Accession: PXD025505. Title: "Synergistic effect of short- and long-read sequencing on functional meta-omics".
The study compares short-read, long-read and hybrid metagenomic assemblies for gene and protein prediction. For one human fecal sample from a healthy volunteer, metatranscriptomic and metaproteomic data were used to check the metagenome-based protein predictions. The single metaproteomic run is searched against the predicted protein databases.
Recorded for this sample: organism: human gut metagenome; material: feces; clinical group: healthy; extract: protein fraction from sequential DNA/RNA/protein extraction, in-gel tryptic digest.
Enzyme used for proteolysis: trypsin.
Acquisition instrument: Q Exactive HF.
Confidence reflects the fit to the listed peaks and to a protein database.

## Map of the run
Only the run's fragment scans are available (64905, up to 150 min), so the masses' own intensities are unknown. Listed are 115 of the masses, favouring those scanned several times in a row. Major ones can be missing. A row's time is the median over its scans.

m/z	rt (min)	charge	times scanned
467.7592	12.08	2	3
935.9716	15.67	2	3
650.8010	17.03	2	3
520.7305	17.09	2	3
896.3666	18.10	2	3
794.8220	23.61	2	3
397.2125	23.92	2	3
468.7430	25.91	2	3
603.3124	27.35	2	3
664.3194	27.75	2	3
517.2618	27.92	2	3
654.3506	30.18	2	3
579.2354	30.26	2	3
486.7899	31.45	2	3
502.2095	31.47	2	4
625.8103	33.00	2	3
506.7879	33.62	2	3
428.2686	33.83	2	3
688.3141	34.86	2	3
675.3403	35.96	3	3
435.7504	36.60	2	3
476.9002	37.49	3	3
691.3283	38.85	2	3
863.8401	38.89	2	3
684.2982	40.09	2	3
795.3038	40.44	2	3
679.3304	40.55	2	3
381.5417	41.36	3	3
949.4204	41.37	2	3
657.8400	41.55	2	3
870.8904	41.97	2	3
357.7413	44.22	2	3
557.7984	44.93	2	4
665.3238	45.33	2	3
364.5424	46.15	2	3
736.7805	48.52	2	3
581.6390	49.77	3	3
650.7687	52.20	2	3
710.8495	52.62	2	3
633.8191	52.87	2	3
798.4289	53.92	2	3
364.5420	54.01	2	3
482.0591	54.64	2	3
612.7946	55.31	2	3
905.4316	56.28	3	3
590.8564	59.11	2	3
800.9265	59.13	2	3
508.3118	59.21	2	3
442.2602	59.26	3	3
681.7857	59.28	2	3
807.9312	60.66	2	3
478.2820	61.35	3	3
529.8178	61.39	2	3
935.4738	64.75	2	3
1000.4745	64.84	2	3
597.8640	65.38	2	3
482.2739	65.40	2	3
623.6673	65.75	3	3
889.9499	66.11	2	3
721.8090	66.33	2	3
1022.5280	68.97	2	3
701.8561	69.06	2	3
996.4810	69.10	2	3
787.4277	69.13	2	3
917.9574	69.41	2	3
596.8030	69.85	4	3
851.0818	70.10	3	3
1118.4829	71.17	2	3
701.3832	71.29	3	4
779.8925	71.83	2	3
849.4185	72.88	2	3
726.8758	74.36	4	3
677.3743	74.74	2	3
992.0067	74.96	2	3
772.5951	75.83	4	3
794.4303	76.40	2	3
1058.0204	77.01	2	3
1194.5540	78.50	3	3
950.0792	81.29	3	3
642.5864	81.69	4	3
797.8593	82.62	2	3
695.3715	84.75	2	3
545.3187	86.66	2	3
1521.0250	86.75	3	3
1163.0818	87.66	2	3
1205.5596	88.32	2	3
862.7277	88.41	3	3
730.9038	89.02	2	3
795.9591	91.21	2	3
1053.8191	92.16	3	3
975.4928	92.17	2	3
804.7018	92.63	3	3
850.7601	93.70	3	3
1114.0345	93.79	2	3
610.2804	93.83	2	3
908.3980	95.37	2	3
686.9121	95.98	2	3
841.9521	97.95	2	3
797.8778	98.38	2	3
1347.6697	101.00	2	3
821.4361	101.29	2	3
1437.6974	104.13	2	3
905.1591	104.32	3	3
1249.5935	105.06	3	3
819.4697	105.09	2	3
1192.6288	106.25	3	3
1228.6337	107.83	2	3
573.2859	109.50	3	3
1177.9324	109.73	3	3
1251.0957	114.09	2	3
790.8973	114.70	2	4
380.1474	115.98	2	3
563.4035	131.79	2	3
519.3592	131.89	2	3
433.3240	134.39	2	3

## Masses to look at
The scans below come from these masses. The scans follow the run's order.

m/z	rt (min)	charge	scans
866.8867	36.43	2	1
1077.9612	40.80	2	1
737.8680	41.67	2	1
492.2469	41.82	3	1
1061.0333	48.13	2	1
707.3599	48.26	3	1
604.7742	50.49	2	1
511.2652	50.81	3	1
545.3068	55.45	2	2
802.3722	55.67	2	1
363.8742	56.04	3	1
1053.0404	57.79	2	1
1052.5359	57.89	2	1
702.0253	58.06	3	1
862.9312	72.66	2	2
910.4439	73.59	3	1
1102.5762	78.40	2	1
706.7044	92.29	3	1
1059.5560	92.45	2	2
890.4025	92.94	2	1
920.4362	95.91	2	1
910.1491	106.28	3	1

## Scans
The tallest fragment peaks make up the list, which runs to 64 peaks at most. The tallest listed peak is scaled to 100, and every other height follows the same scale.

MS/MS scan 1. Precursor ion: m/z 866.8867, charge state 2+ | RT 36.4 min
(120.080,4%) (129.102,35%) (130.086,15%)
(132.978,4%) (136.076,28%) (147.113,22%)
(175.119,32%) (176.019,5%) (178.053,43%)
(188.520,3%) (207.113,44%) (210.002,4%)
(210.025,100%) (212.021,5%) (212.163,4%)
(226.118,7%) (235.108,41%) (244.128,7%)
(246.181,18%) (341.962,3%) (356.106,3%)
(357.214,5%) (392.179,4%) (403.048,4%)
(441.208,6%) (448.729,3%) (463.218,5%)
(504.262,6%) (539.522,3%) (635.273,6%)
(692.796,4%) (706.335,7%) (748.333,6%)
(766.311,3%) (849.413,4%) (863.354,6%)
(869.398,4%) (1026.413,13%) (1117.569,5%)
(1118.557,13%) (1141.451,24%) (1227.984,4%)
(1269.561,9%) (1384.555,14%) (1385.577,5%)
Annotation: 147.113 is y1 +K, 246.181 is y2 +V, 504.262 is y4 +EE, 748.333 is y6 +ED, 863.354 is y7 +D, 1026.413 is y8 +Y, 1141.451 is y9 +D, 1269.561 is y10 +K, 635.273 is y10 2+, 1384.555 is y11 +D, 692.796 is y11 2+, 235.108 is b2 +AY, 463.218 is b4 +LD, 706.335 is b6 +KD, 869.398 is b7 +Y, 129.102 is y1-H2O, 130.086 is y1-NH3, 357.214 is y3-H2O, 207.113 is a2, 244.128 is int(DK), 392.179 is int(YLD), 136.076 is imm Y
Assignment: AYLDKDYDEDEEVK isolated at M+1, probability 99%

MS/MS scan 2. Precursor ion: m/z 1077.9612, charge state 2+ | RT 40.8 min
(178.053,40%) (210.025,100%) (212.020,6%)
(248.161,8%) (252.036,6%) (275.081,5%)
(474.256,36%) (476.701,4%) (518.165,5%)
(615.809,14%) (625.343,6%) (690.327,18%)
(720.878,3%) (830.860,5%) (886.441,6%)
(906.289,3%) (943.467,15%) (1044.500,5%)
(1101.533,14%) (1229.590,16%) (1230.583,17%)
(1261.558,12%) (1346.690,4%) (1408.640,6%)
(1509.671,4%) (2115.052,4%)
Annotation: 248.161 is y2 +TK, 474.256 is y4 +PE, 690.327 is y6 +SE, 886.441 is y8 +PV, 943.467 is y9 +G, 1044.500 is y10 +T, 1101.533 is y11 +G, 1261.558 is y12 +C[Carbamidomethyl], 1408.640 is y13 +F, 1509.671 is y14 +T, 275.081 is b2 +NC[Carbamidomethyl], 518.165 is b4 +QD
Assignment: NC[Carbamidomethyl]QDQTFC[Carbamidomethyl]GTGPVSEPETK, probability 99%

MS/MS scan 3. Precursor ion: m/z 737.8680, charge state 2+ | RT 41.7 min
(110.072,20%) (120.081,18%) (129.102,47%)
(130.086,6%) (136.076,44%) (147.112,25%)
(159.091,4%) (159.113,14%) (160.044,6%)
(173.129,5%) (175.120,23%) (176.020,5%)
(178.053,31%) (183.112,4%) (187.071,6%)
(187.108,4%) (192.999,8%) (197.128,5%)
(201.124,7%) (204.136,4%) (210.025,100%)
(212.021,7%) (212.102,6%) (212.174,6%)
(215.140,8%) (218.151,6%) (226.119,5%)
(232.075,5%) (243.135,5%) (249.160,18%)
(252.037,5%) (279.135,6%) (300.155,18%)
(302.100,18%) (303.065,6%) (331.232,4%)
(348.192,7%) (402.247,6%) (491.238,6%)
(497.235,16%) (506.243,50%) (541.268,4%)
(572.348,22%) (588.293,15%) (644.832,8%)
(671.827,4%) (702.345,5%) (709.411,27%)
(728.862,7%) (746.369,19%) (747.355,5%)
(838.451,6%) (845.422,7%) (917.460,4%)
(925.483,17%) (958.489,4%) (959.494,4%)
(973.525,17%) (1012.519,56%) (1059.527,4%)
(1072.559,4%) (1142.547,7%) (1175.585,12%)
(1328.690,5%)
Annotation: 175.120 is y1 +R, 402.247 is y4 +GGI, 572.348 is y6 +GI, 709.411 is y7 +H, 838.451 is y8 +E, 925.483 is y9 +S, 1012.519 is y10 +S, 1175.585 is y11 +Y, 588.293 is y11 2+, 644.832 is y12 2+ +L, 702.345 is y13 2+ +D, 187.071 is b2 +AD, 300.155 is b3 +L, 728.862 is p-H2O 2+, 110.072 is imm H, 136.076 is imm Y
Assignment: ADLYSSEHGIGGIR, probability 99%

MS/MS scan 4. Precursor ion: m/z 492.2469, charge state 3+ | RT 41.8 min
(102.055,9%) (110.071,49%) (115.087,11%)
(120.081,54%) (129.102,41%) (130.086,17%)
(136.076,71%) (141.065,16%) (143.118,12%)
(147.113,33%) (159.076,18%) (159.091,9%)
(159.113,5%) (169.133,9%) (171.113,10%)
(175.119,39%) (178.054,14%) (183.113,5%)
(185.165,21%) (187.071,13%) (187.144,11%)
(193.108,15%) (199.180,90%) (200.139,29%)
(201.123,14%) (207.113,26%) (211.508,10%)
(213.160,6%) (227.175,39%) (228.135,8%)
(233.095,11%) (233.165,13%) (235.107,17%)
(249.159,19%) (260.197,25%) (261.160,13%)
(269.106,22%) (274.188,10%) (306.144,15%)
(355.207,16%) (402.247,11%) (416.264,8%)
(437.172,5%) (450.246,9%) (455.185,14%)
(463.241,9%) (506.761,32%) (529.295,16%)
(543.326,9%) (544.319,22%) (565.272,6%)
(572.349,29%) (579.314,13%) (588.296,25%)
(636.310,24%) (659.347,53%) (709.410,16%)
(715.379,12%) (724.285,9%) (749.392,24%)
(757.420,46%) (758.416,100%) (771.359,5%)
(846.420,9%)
The same neutral mass as scan 3, at another charge and at about the same time. Recurring here: that scan's b2, y1, y4, y6, y7 and y11 2+.
Annotation: 175.119 is y1 +R, 402.247 is y4 +GGI, 572.349 is y6 +GI, 709.410 is y7 +H, 355.207 is y7 2+, 463.241 is y9 2+ +SE, 506.761 is y10 2+ +S, 588.296 is y11 2+ +Y, 187.071 is b2 +AD, 159.076 is a2, 228.135 is int(GIG), 102.055 is imm E, 110.071 is imm H, 136.076 is imm Y
Assignment: ADLYSSEHGIGGIR, probability 99%

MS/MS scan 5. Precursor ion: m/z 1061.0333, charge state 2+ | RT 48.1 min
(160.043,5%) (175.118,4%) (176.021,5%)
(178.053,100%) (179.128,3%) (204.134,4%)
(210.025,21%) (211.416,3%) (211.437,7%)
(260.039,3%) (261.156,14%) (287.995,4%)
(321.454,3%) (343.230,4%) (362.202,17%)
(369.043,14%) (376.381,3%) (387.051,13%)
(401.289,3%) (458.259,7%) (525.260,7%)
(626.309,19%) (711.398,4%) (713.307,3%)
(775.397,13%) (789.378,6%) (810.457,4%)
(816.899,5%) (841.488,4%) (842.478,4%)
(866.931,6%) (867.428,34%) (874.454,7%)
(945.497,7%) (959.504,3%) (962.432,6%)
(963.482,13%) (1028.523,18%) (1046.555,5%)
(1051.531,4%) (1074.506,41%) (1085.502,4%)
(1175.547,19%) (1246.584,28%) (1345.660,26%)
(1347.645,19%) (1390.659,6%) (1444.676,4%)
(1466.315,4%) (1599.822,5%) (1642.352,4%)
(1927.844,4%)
Annotation: 204.134 is y2 +GK, 261.156 is y3 +G, 362.202 is y4 +T, 525.260 is y5 +Y, 626.309 is y6 +T, 789.378 is y7 +Y, 1246.584 is y12, 1345.660 is y13 +V, 343.230 is b3 +KLT, 458.259 is b4 +D, 775.397 is b7 +AM[Oxidation]V, 874.454 is b8 +V, 711.398 is b7-CH4SO, 1028.523 is p-CH4SO 2+, 1051.531 is p-H2O 2+
Assignment: KLTDAM[Oxidation]VVVSPSSYTYTGGK isolated at M+1, probability 99%

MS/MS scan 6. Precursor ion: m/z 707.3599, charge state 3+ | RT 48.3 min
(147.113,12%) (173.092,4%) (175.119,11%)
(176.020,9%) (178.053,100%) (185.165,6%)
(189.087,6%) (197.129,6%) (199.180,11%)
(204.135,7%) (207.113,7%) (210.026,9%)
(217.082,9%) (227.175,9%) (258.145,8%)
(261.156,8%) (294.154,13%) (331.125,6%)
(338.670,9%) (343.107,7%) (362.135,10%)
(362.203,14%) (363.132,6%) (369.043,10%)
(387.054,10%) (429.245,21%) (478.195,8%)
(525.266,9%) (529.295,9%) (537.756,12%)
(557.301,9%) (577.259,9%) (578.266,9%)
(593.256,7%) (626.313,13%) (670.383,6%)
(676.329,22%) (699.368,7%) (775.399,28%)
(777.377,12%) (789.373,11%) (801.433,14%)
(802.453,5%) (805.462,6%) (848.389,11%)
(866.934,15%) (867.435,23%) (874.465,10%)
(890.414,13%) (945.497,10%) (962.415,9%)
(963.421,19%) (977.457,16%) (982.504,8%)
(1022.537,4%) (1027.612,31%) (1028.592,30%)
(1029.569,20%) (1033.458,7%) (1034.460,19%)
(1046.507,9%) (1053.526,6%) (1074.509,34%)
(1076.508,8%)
Annotation: 147.113 is y1 +K, 204.135 is y2 +G, 261.156 is y3 +G, 362.203 is y4 +T, 525.266 is y5 +Y, 626.313 is y6 +T, 789.373 is y7 +Y, 529.295 is b5, 676.329 is b6 +M[Oxidation], 338.670 is b6 2+, 775.399 is b7 +V, 874.465 is b8 +V, 173.092 is y4-NH3 2+
Assignment: KLTDAM[Oxidation]VVVSPSSYTYTGGK, probability 99%

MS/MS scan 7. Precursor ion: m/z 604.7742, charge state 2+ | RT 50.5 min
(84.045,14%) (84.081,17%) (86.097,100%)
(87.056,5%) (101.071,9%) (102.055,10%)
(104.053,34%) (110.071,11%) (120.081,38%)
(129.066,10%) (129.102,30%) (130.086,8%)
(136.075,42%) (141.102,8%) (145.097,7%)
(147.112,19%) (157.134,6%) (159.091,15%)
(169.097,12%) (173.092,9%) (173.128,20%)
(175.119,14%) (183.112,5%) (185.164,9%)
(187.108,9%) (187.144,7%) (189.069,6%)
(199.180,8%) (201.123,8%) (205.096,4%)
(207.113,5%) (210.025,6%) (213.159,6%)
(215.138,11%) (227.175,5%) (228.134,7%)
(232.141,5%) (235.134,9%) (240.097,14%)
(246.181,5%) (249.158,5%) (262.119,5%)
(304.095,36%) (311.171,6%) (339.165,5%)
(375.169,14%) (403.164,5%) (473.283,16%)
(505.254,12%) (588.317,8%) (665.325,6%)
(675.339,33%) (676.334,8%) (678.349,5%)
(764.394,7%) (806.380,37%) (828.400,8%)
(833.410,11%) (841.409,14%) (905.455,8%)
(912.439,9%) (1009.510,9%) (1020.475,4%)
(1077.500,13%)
Annotation: 175.119 is y1 +R, 232.141 is y2 +G, 473.283 is y4 +LQ, 675.339 is y6 +SD, 806.380 is y7 +M, 905.455 is y8 +V, 1020.475 is y9 +D, 1077.500 is y10 +G, 189.069 is b2 +MG, 304.095 is b3 +D, 403.164 is b4 +V, 375.169 is a4, 84.045 is imm Q-NH3, 86.097 is imm L/I, 101.071 is imm Q, 104.053 is imm M
Assignment: MGDVMSDLQGR, probability 99%

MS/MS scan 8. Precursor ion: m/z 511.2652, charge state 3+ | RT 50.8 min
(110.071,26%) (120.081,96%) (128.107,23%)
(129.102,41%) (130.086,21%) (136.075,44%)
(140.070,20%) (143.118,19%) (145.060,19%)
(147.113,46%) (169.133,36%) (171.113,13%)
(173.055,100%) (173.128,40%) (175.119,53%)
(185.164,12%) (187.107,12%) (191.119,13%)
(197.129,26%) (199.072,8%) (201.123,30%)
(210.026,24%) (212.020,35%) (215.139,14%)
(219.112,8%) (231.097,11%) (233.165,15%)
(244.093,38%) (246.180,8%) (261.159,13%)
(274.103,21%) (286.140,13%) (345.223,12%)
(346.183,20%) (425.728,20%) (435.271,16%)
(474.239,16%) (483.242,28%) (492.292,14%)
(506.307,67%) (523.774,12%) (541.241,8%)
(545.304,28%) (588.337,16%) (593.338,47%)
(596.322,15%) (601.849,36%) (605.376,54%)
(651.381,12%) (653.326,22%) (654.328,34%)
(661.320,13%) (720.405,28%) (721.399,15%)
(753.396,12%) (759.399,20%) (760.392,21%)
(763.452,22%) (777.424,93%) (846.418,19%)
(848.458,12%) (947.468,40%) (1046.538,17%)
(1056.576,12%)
Annotation: 175.119 is y1 +R, 346.183 is y4 +GGG, 483.242 is y5 +H, 596.322 is y6 +I, 846.418 is y8 +SY, 947.468 is y9 +T, 474.239 is y9 2+, 1046.538 is y10 +V, 523.774 is y10 2+, 201.123 is b2 +VT, 173.128 is a2, 274.103 is int(TGD), 286.140 is int(GDI), 110.071 is imm H, 136.075 is imm Y
Assignment: VTGDIVTSYIHGGGR, probability 99%

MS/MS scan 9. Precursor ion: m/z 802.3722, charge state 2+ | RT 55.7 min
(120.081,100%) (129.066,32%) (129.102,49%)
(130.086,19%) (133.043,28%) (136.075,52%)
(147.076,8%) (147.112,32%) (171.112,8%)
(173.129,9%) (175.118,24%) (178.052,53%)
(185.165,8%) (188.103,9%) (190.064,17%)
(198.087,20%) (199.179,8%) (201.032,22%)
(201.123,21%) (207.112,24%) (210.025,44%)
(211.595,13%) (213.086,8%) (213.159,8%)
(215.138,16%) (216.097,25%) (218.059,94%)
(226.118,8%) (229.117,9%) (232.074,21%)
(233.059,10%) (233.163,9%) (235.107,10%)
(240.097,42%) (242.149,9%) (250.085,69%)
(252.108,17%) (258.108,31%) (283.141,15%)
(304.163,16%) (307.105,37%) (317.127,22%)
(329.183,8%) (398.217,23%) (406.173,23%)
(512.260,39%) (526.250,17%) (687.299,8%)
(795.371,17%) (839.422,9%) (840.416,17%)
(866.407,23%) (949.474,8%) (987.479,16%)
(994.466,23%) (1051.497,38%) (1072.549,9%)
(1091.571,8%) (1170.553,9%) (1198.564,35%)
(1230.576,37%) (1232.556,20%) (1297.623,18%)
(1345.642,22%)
Annotation: 250.085 is y2 +C[Carbamidomethyl]A, 307.105 is y3 +G, 406.173 is y4 +V, 398.217 is b3 +FLH, 512.260 is b4 +N, 795.371 is b7 +PDA, 866.407 is b8 +A, 994.466 is b9 +Q, 1051.497 is b10 +G, 526.250 is b10 2+, 1198.564 is b11 +F, 1297.623 is b12 +V, 232.074 is y2-H2O, 233.163 is a2, 258.108 is int(DAA), 304.163 is int(GFV), 317.127 is int(VGC[Carbamidomethyl]), 120.081 is imm F, 133.043 is imm C(cam)
Assignment: FLHNPDAAQGFVGC[Carbamidomethyl]A, probability 99%

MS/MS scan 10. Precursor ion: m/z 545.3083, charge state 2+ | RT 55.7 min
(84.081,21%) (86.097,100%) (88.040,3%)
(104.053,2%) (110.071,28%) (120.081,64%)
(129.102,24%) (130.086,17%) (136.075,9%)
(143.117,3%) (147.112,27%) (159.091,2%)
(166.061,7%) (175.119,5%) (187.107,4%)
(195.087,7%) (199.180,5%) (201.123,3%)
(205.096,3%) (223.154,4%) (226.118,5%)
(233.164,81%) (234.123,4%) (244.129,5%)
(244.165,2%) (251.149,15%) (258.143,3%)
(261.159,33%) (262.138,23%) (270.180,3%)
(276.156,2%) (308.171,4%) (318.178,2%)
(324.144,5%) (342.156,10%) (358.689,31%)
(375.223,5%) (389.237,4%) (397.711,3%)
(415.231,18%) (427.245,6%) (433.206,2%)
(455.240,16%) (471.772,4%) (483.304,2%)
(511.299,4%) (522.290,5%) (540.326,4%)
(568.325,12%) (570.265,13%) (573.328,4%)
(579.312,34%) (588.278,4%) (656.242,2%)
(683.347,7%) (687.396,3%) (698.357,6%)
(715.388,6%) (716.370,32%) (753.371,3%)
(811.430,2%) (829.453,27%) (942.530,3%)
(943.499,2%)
Annotation: 147.112 is y1 +K, 262.138 is y2 +D, 375.223 is y3 +I, 522.290 is y4 +F, 579.312 is y5 +G, 716.370 is y6 +H, 358.689 is y6 2+, 829.453 is y7 +I, 415.231 is y7 2+, 942.530 is y8 +I, 471.772 is y8 2+, 261.159 is b2 +FI, 511.299 is b4 +IH, 568.325 is b5 +G, 715.388 is b6 +F, 943.499 is b8 +ID, 129.102 is y1-H2O, 130.086 is y1-NH3, 244.129 is y2-H2O, 698.357 is y6-H2O, 233.164 is a2, 483.304 is a4, 540.326 is a5, 687.396 is a6, 195.087 is int(HG), 205.096 is int(GF), 223.154 is int(IH-CO), 251.149 is int(IH), 308.171 is int(IHG), 318.178 is int(GFI), 342.156 is int(HGF), 433.206 is int(GFID), 455.240 is int(IHGF), 84.081 is imm K-NH3, 86.097 is imm L/I, 88.040 is imm D, 110.071 is imm H, 120.081 is imm F
Assignment: FIIHGFIDK, probability 80% / FIIHGFLDK, probability 15%

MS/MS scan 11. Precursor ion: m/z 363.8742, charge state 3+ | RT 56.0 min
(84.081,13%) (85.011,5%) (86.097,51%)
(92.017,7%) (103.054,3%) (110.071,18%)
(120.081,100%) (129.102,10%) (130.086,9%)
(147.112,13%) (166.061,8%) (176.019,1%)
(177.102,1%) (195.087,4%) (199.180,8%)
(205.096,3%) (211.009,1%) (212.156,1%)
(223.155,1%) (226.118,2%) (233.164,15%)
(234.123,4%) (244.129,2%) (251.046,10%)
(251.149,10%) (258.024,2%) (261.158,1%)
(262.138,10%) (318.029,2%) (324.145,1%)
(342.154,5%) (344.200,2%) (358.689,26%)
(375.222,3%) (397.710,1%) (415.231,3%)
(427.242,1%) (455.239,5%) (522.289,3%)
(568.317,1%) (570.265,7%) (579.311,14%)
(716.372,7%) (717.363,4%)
Annotation: 147.112 is y1 +K, 262.138 is y2 +D, 375.222 is y3 +I, 522.289 is y4 +F, 579.311 is y5 +G, 716.372 is y6 +H, 358.689 is y6 2+, 415.231 is y7 2+ +I, 261.158 is b2 +FI, 568.317 is b5 +IHG, 129.102 is y1-H2O, 130.086 is y1-NH3, 244.129 is y2-H2O, 233.164 is a2, 177.102 is int(GF-CO), 195.087 is int(HG), 205.096 is int(GF), 223.155 is int(IH-CO), 251.149 is int(IH), 342.154 is int(HGF), 455.239 is int(IHGF), 84.081 is imm K-NH3, 86.097 is imm L/I, 110.071 is imm H, 120.081 is imm F
Assignment: FIIHGFIDK, probability 80% / FIIHGFLDK, probability 15%

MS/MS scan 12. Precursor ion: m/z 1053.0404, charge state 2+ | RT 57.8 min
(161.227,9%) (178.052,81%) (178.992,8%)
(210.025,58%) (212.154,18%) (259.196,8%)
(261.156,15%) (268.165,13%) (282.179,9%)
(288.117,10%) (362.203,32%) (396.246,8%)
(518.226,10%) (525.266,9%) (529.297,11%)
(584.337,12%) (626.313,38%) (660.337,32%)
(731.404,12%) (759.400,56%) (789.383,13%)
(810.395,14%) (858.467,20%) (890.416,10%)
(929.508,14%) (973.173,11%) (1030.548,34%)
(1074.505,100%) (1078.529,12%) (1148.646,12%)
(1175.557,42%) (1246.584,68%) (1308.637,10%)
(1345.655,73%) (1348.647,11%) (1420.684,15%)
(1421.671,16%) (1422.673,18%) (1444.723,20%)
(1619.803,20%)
Annotation: 261.156 is y3 +GGK, 362.203 is y4 +T, 525.266 is y5 +Y, 626.313 is y6 +T, 789.383 is y7 +Y, 1246.584 is y12, 1345.655 is y13 +V, 1444.723 is y14 +V, 529.297 is b5, 660.337 is b6 +M, 759.400 is b7 +V, 858.467 is b8 +V, 288.117 is int(TDA)
Assignment: KLTDAMVVVSPSSYTYTGGK isolated at M+1, probability 90%

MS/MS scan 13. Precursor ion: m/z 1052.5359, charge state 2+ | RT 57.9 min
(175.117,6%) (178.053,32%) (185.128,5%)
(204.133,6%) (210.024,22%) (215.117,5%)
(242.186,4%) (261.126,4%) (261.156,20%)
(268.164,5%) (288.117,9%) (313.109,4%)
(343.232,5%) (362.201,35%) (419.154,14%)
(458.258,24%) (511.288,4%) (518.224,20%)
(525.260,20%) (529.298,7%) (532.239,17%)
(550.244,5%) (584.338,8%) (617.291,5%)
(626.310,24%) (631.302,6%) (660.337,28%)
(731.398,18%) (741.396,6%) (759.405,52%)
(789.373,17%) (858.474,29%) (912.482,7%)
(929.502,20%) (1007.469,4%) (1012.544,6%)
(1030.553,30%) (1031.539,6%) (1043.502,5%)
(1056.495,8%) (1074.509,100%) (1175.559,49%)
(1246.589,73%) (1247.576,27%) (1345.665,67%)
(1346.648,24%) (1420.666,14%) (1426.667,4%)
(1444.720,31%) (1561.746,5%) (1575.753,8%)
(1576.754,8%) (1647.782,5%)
Relative to scan 6, the neutral mass is about 16.00 Da lighter. Shared peaks include scan 6's b5, y2, y3, y4, y5, y6 and y7. Moved by the same mass: scan 6's b6 to 660.337, b7 to 759.405, b8 to 858.474.
Annotation: 204.133 is y2 +GK, 261.156 is y3 +G, 362.201 is y4 +T, 525.260 is y5 +Y, 626.310 is y6 +T, 789.373 is y7 +Y, 1246.589 is y12, 1345.665 is y13 +V, 1444.720 is y14 +V, 1575.753 is y15 +M, 242.186 is b2 +KL, 343.232 is b3 +T, 458.258 is b4 +D, 529.298 is b5 +A, 660.337 is b6 +M, 759.405 is b7 +V, 858.474 is b8 +V, 511.288 is b5-H2O, 741.396 is b7-H2O, 288.117 is int(TDA), 1576.754 is y15 M+1
Assignment: KLTDAMVVVSPSSYTYTGGK, probability 99%

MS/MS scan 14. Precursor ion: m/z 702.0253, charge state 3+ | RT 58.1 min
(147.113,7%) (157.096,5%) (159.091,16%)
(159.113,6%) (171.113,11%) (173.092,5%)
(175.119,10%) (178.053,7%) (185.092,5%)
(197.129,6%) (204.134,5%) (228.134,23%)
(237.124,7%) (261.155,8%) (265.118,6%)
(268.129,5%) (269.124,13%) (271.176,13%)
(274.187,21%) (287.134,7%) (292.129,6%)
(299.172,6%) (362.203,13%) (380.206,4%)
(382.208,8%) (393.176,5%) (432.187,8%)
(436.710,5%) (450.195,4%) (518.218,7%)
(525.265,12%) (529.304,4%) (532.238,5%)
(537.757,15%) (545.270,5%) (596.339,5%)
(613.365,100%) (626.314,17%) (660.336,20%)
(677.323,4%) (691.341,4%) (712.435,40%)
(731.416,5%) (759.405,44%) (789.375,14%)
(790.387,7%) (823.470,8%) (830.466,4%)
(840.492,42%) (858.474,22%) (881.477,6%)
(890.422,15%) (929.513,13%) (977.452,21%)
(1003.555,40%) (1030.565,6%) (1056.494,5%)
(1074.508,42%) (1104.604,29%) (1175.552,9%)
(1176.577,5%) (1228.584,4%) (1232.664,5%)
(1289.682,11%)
Same neutral mass as scan 13, in a different charge state and at about the same time. Recurring here: that scan's b7, b8, y2, y3, y4, y5, y6 and y7.
Annotation: 147.113 is y1 +K, 204.134 is y2 +G, 261.155 is y3 +G, 362.203 is y4 +T, 525.265 is y5 +Y, 626.314 is y6 +T, 789.375 is y7 +Y, 660.336 is b6, 759.405 is b7 +V, 380.206 is b7 2+, 858.474 is b8 +V, 173.092 is y4-NH3 2+, 1228.584 is y12-H2O
Assignment: KLTDAMVVVSPSSYTYTGGK, probability 99%
Further peaks fit a co-eluting peptide: IGGATYQVPIEVR (2+, m/z 701.89): 171.113 is b2, 175.119 is y1, 228.134 is b3, 274.187 is y2, 299.172 is b4, 613.365 is y5, 691.341 is b7, 712.435 is y6, 840.492 is y7, 1003.555 is y8, 1104.604 is y9, 1232.664 is y11, 1289.682 is y12

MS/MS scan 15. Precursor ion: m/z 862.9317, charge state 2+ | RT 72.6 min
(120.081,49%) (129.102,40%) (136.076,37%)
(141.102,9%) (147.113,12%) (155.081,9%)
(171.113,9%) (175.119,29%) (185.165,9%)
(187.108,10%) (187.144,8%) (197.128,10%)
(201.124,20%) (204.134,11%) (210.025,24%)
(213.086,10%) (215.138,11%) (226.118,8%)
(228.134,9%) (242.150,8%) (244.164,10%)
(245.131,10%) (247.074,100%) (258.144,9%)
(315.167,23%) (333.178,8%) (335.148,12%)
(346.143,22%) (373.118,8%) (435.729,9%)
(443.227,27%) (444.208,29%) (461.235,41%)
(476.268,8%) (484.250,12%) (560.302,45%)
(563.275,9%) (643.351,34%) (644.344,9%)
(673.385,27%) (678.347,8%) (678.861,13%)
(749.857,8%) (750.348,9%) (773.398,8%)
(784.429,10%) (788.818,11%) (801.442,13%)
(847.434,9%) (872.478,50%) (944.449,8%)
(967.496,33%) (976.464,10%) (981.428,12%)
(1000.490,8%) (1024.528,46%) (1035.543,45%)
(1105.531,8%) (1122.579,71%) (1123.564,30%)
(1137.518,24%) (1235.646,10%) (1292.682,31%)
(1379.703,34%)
Annotation: 147.113 is y1 +K, 204.134 is y2 +G, 333.178 is y3 +E, 461.235 is y4 +Q, 560.302 is y5 +V, 673.385 is y6 +L, 801.442 is y7 +Q, 872.478 is y8 +A, 1035.543 is y9 +Y, 1122.579 is y10 +S, 1235.646 is y11 +L, 1292.682 is y12 +G, 1379.703 is y13 +S, 247.074 is b2 +MD, 346.143 is b3 +V, 129.102 is y1-H2O, 187.108 is y2-NH3, 315.167 is y3-H2O, 443.227 is y4-H2O, 444.208 is y4-NH3, 171.113 is int(GL), 201.124 is int(LS), 228.134 is int(VQ), 242.150 is int(QL), 258.144 is int(SGL), 136.076 is imm Y
Assignment: MDVSGLSYAQLVQEGK, probability 99%

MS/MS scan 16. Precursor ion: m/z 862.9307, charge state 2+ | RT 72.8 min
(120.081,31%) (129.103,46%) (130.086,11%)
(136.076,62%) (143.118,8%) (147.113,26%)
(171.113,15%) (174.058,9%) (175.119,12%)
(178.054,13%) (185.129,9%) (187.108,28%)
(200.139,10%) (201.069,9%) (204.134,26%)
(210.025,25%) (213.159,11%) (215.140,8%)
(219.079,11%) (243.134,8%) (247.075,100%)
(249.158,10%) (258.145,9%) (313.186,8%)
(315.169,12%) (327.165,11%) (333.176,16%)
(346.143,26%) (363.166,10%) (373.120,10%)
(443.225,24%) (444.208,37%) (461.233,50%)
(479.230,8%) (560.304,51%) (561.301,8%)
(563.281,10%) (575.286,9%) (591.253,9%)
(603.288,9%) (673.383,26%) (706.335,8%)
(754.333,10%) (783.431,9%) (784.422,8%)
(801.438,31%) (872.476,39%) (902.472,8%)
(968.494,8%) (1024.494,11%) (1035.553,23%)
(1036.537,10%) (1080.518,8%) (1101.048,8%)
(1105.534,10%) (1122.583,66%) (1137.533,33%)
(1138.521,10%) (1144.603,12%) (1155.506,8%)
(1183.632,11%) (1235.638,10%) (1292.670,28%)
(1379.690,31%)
Same precursor as scan 15 and at about the same time. The peaks in common include scan 15's y6, y7, y8, y9, y10, y11, y12 and y13.
Annotation: 147.113 is y1 +K, 204.134 is y2 +G, 333.176 is y3 +E, 461.233 is y4 +Q, 560.304 is y5 +V, 673.383 is y6 +L, 801.438 is y7 +Q, 872.476 is y8 +A, 1035.553 is y9 +Y, 1122.583 is y10 +S, 1235.638 is y11 +L, 1292.670 is y12 +G, 1379.690 is y13 +S, 247.075 is b2 +MD, 346.143 is b3 +V, 603.288 is b6 +SGL, 129.103 is y1-H2O, 130.086 is y1-NH3, 187.108 is y2-NH3, 315.169 is y3-H2O, 443.225 is y4-H2O, 444.208 is y4-NH3, 783.431 is y7-H2O, 784.422 is y7-NH3, 1105.534 is y10-NH3, 219.079 is a2, 575.286 is a6, 143.118 is int(GL-CO), 171.113 is int(GL), 213.159 is int(LV), 258.145 is int(SGL), 313.186 is int(AQL), 363.166 is int(YAQ), 136.076 is imm Y
Assignment: MDVSGLSYAQLVQEGK, probability 99%

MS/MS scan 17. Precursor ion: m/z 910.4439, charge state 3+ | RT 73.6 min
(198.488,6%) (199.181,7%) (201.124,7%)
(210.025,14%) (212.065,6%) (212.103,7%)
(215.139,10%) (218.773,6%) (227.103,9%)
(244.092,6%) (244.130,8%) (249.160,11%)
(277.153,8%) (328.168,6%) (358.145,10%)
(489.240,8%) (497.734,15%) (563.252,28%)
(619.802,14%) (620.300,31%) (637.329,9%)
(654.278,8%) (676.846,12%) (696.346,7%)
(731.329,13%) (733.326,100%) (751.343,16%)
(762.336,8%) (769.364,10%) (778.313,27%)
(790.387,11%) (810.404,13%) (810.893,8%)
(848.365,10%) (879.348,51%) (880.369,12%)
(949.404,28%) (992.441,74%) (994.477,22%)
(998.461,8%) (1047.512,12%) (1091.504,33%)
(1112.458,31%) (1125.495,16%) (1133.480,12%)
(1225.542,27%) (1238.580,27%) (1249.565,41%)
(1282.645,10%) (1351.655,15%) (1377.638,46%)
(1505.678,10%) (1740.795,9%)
Annotation: 489.240 is y4, 778.313 is y6 +C[Carbamidomethyl]E, 879.348 is y7 +T, 992.441 is y8 +L, 1091.504 is y9 +V, 1249.565 is y11 +GT, 1377.638 is y13 +GA, 637.329 is b5, 994.477 is b8 +MPE, 497.734 is b8 2+, 1125.495 is b9 +M, 563.252 is b9 2+, 1238.580 is b10 +L, 619.802 is b10 2+, 1351.655 is b11 +L, 620.300 is b5-NH3, 751.343 is b6-NH3, 696.346 is b12-NH3 2+, 810.404 is b15-H2O 2+, 810.893 is b15-NH3 2+, 1047.512 is b19-NH3 2+, 201.124 is int(TV), 215.139 is int(LT), 227.103 is int(PE)
Assignment: KIHEEMPEMLLGAGTVLTC[Carbamidomethyl]EQADR isolated at M+1, probability 90%

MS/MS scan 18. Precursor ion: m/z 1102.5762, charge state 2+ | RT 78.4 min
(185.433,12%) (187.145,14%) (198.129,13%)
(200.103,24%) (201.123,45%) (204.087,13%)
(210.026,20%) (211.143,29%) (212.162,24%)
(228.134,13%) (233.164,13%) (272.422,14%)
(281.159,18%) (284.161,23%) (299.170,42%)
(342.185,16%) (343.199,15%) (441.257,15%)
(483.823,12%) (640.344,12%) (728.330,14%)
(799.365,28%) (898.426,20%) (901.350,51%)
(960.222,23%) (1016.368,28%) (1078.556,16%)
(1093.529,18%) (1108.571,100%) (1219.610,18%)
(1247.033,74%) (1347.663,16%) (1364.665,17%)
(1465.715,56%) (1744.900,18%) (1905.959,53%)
Annotation: 728.330 is y6, 799.365 is y7 +A, 898.426 is y8 +V, 1108.571 is y10 +PI, 1364.665 is y12 +QQ, 1465.715 is y13 +T, 1905.959 is y17, 200.103 is b2 +QA, 299.170 is b3 +V, 640.344 is b6 +PLM, 1219.610 is y11-NH3, 1347.663 is y12-NH3, 281.159 is b3-H2O, 1078.556 is b10-H2O, 201.123 is int(VT), 211.143 is int(PL), 342.185 is int(PLM)
Assignment: QAVPLMVTQQPIVATGMEYK, probability 90%

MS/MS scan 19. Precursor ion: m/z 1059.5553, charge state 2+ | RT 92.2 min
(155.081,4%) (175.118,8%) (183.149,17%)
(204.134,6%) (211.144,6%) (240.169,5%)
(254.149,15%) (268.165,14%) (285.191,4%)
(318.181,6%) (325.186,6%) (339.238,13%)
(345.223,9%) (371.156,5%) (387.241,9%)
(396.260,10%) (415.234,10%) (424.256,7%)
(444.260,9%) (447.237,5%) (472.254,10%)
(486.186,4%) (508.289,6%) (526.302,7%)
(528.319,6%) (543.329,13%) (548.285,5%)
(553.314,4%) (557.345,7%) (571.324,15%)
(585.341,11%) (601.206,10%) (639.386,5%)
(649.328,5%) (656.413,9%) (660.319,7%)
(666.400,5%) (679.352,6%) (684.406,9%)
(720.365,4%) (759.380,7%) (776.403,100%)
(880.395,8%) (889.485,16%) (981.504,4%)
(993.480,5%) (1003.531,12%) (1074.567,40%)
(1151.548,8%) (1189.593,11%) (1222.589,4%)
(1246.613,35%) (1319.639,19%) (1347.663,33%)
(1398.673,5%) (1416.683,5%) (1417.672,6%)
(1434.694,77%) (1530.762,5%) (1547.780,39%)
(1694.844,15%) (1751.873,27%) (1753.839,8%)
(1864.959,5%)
Annotation: 175.118 is y1 +R, 345.223 is y3 +GL, 508.289 is y4 +Y, 679.352 is y6 +GN, 776.403 is y7 +P, 889.485 is y8 +L, 1003.531 is y9 +N, 1074.567 is y10 +A, 1189.593 is y11 +D, 1246.613 is y12 +G, 1347.663 is y13 +T, 1434.694 is y14 +S, 1547.780 is y15 +L, 1694.844 is y16 +F, 1751.873 is y17 +G, 1864.959 is y18 +L, 981.504 is y19 2+ +P, 254.149 is b3 +VGP, 424.256 is b5 +LG, 571.324 is b6 +F, 684.406 is b7 +L, 759.380 is y7-NH3, 1416.683 is y14-H2O, 1417.672 is y14-NH3, 1530.762 is y15-NH3, 553.314 is b6-H2O, 666.400 is b7-H2O, 396.260 is a5, 543.329 is a6, 656.413 is a7, 155.081 is int(GP), 183.149 is int(PL-CO), 211.144 is int(PL), 268.165 is int(GPL), 318.181 is int(LGF), 325.186 is int(NLP), 415.234 is int(PLGF), 528.319 is int(PLGFL)
Assignment: VGPLGFLSTGDANLPGNYGLR, probability 99%

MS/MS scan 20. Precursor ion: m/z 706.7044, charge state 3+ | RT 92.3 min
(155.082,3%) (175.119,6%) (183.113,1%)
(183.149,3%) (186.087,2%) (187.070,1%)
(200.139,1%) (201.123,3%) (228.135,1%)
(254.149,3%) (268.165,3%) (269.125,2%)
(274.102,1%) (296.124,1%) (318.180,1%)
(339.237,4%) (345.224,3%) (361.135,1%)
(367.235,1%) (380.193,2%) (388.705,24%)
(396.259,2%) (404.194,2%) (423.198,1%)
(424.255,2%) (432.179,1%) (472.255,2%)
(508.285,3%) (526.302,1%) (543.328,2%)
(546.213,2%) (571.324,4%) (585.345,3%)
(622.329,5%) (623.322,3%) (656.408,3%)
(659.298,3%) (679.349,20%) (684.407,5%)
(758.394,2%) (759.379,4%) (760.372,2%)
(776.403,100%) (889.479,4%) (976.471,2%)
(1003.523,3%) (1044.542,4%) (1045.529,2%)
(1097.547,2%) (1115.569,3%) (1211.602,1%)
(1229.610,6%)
The same neutral mass as scan 19, at another charge and at about the same time. Recurring here: that scan's b7, y1, y3, y4, y6, y7, y8 and y9.
Annotation: 175.119 is y1 +R, 345.224 is y3 +GL, 508.285 is y4 +Y, 622.329 is y5 +N, 679.349 is y6 +G, 776.403 is y7 +P, 388.705 is y7 2+, 889.479 is y8 +L, 1003.523 is y9 +N, 254.149 is b3 +VGP, 367.235 is b4 +L, 424.255 is b5 +G, 571.324 is b6 +F, 684.407 is b7 +L, 1044.542 is b11, 1115.569 is b12 +A, 1229.610 is b13 +N, 759.379 is y7-NH3, 380.193 is y7-NH3 2+, 1097.547 is b12-H2O, 1211.602 is b13-H2O, 339.237 is a4, 396.259 is a5, 543.328 is a6, 656.408 is a7, 155.082 is int(GP), 183.113 is int(LS-H2O), 186.087 is int(AN), 187.070 is int(DA), 200.139 is int(NL-CO), 201.123 is int(LS), 228.135 is int(NL), 268.165 is int(GPL), 269.125 is int(PGN), 274.102 is int(TGD), 318.180 is int(LGF), 361.135 is int(STGD)
Assignment: VGPLGFLSTGDANLPGNYGLR, probability 99%

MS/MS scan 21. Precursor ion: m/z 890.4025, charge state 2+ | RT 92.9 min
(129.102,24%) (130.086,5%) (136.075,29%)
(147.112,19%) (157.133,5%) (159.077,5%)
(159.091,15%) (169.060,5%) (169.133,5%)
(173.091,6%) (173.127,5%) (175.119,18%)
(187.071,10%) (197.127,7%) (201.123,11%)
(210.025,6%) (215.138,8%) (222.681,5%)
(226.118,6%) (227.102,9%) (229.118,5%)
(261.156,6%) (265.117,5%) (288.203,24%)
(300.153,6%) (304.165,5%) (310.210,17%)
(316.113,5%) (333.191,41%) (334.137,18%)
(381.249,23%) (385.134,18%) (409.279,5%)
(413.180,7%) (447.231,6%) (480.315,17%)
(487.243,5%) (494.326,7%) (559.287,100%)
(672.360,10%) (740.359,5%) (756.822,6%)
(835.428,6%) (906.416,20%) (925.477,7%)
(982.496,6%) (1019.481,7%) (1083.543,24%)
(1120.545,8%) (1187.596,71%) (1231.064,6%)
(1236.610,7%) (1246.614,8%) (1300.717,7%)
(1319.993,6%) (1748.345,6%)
Annotation: 147.112 is y1 +K, 333.191 is y2 +W, 559.287 is y4 +PE, 672.360 is y5 +L, 835.428 is y6 +Y, 982.496 is y7 +F, 1083.543 is y8 +T, 1246.614 is y9 +Y, 187.071 is b2 +EG, 316.113 is b3 +E, 129.102 is y1-H2O, 130.086 is y1-NH3, 169.060 is b2-H2O, 385.134 is b4-H2O, 159.077 is a2, 227.102 is int(PE), 265.117 is int(YT), 413.180 is int(PEW), 136.075 is imm Y, 159.091 is imm W
Assignment: EGESMYTFYLPEWK, probability 99%

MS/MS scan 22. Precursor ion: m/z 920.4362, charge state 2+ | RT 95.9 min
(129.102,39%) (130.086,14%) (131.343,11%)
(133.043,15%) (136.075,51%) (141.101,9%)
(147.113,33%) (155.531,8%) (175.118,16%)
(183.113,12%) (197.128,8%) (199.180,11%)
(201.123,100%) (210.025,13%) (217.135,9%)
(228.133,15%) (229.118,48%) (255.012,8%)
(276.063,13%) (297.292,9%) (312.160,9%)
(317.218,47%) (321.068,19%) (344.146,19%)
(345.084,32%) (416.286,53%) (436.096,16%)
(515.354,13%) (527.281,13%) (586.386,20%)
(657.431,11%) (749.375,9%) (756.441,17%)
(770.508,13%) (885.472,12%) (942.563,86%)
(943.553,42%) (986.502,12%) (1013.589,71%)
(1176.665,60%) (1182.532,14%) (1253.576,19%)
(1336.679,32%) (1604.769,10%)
Annotation: 147.113 is y1 +K, 317.218 is y3 +GL, 416.286 is y4 +V, 515.354 is y5 +V, 586.386 is y6 +A, 657.431 is y7 +A, 770.508 is y8 +I, 942.563 is y10 +GD, 1013.589 is y11 +A, 1176.665 is y12 +Y, 1336.679 is y13 +C[Carbamidomethyl], 229.118 is b2 +DI, 344.146 is b3 +D, 129.102 is y1-H2O, 130.086 is y1-NH3, 201.123 is a2, 276.063 is int(DC[Carbamidomethyl]), 321.068 is int(C[Carbamidomethyl]C[Carbamidomethyl]), 436.096 is int(DC[Carbamidomethyl]C[Carbamidomethyl]), 133.043 is imm C(cam), 136.075 is imm Y
Assignment: DIDC[Carbamidomethyl]C[Carbamidomethyl]YAGDIAAVVGLK, probability 99%

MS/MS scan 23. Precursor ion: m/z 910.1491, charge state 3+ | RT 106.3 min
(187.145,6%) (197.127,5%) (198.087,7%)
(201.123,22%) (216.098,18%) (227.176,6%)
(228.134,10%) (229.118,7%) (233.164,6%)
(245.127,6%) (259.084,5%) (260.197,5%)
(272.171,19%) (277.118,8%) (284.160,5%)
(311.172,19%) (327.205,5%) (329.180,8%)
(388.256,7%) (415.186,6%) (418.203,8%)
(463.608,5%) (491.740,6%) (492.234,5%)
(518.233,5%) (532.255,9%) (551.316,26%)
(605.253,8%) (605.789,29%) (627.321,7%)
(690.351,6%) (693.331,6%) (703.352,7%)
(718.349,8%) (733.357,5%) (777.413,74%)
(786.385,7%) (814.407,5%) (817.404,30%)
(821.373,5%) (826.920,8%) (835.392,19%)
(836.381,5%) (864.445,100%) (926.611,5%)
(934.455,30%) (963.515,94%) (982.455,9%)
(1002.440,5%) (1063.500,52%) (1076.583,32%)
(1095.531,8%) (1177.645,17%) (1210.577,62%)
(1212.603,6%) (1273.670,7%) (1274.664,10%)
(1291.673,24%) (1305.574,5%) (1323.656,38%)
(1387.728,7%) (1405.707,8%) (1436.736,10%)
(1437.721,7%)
Annotation: 260.197 is y2 +IK, 388.256 is y4 +GA, 551.316 is y5 +Y, 777.413 is y7 +PE, 864.445 is y8 +S, 963.515 is y9 +V, 1076.583 is y10 +L, 1177.645 is y11 +T, 1291.673 is y12 +N, 229.118 is b2 +DI, 693.331 is b6, 821.373 is b8 +AG, 934.455 is b9 +I, 1063.500 is b10 +E, 532.255 is b10 2+, 1210.577 is b11 +F, 605.789 is b11 2+, 1323.656 is b12 +I, 1436.736 is b13 +L, 1273.670 is y12-H2O, 1274.664 is y12-NH3, 1387.728 is y13-NH3, 817.404 is b15-H2O 2+, 201.123 is a2, 198.087 is int(NT-H2O), 216.098 is int(NT), 227.176 is int(IL), 228.134 is int(LN), 277.118 is int(EF), 284.160 is int(VSP), 311.172 is int(LNT-H2O), 329.180 is int(LNT)
Assignment: DIPEHTAGIEFILNTLVSPEYGAIK isolated at M+1, probability 99%

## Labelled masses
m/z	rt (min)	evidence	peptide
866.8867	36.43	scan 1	AYLDKDYDEDEEVK isolated at M+1
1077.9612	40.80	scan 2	NC[Carbamidomethyl]QDQTFC[Carbamidomethyl]GTGPVSEPETK
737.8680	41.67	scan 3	ADLYSSEHGIGGIR
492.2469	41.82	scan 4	ADLYSSEHGIGGIR
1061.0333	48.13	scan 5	KLTDAM[Oxidation]VVVSPSSYTYTGGK isolated at M+1
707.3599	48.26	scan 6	KLTDAM[Oxidation]VVVSPSSYTYTGGK
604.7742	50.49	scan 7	MGDVMSDLQGR
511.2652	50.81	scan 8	VTGDIVTSYIHGGGR
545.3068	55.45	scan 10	FIIHGFIDK (I or L uncertain)
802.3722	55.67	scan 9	FLHNPDAAQGFVGC[Carbamidomethyl]A
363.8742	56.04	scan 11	FIIHGFIDK (I or L uncertain)
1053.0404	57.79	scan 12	KLTDAMVVVSPSSYTYTGGK isolated at M+1
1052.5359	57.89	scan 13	KLTDAMVVVSPSSYTYTGGK
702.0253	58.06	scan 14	KLTDAMVVVSPSSYTYTGGK
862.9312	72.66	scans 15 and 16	MDVSGLSYAQLVQEGK
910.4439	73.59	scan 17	KIHEEMPEMLLGAGTVLTC[Carbamidomethyl]EQADR isolated at M+1
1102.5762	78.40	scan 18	QAVPLMVTQQPIVATGMEYK
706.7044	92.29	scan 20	VGPLGFLSTGDANLPGNYGLR
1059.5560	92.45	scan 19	VGPLGFLSTGDANLPGNYGLR
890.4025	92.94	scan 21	EGESMYTFYLPEWK
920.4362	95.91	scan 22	DIDC[Carbamidomethyl]C[Carbamidomethyl]YAGDIAAVVGLK
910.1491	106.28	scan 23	DIPEHTAGIEFILNTLVSPEYGAIK isolated at M+1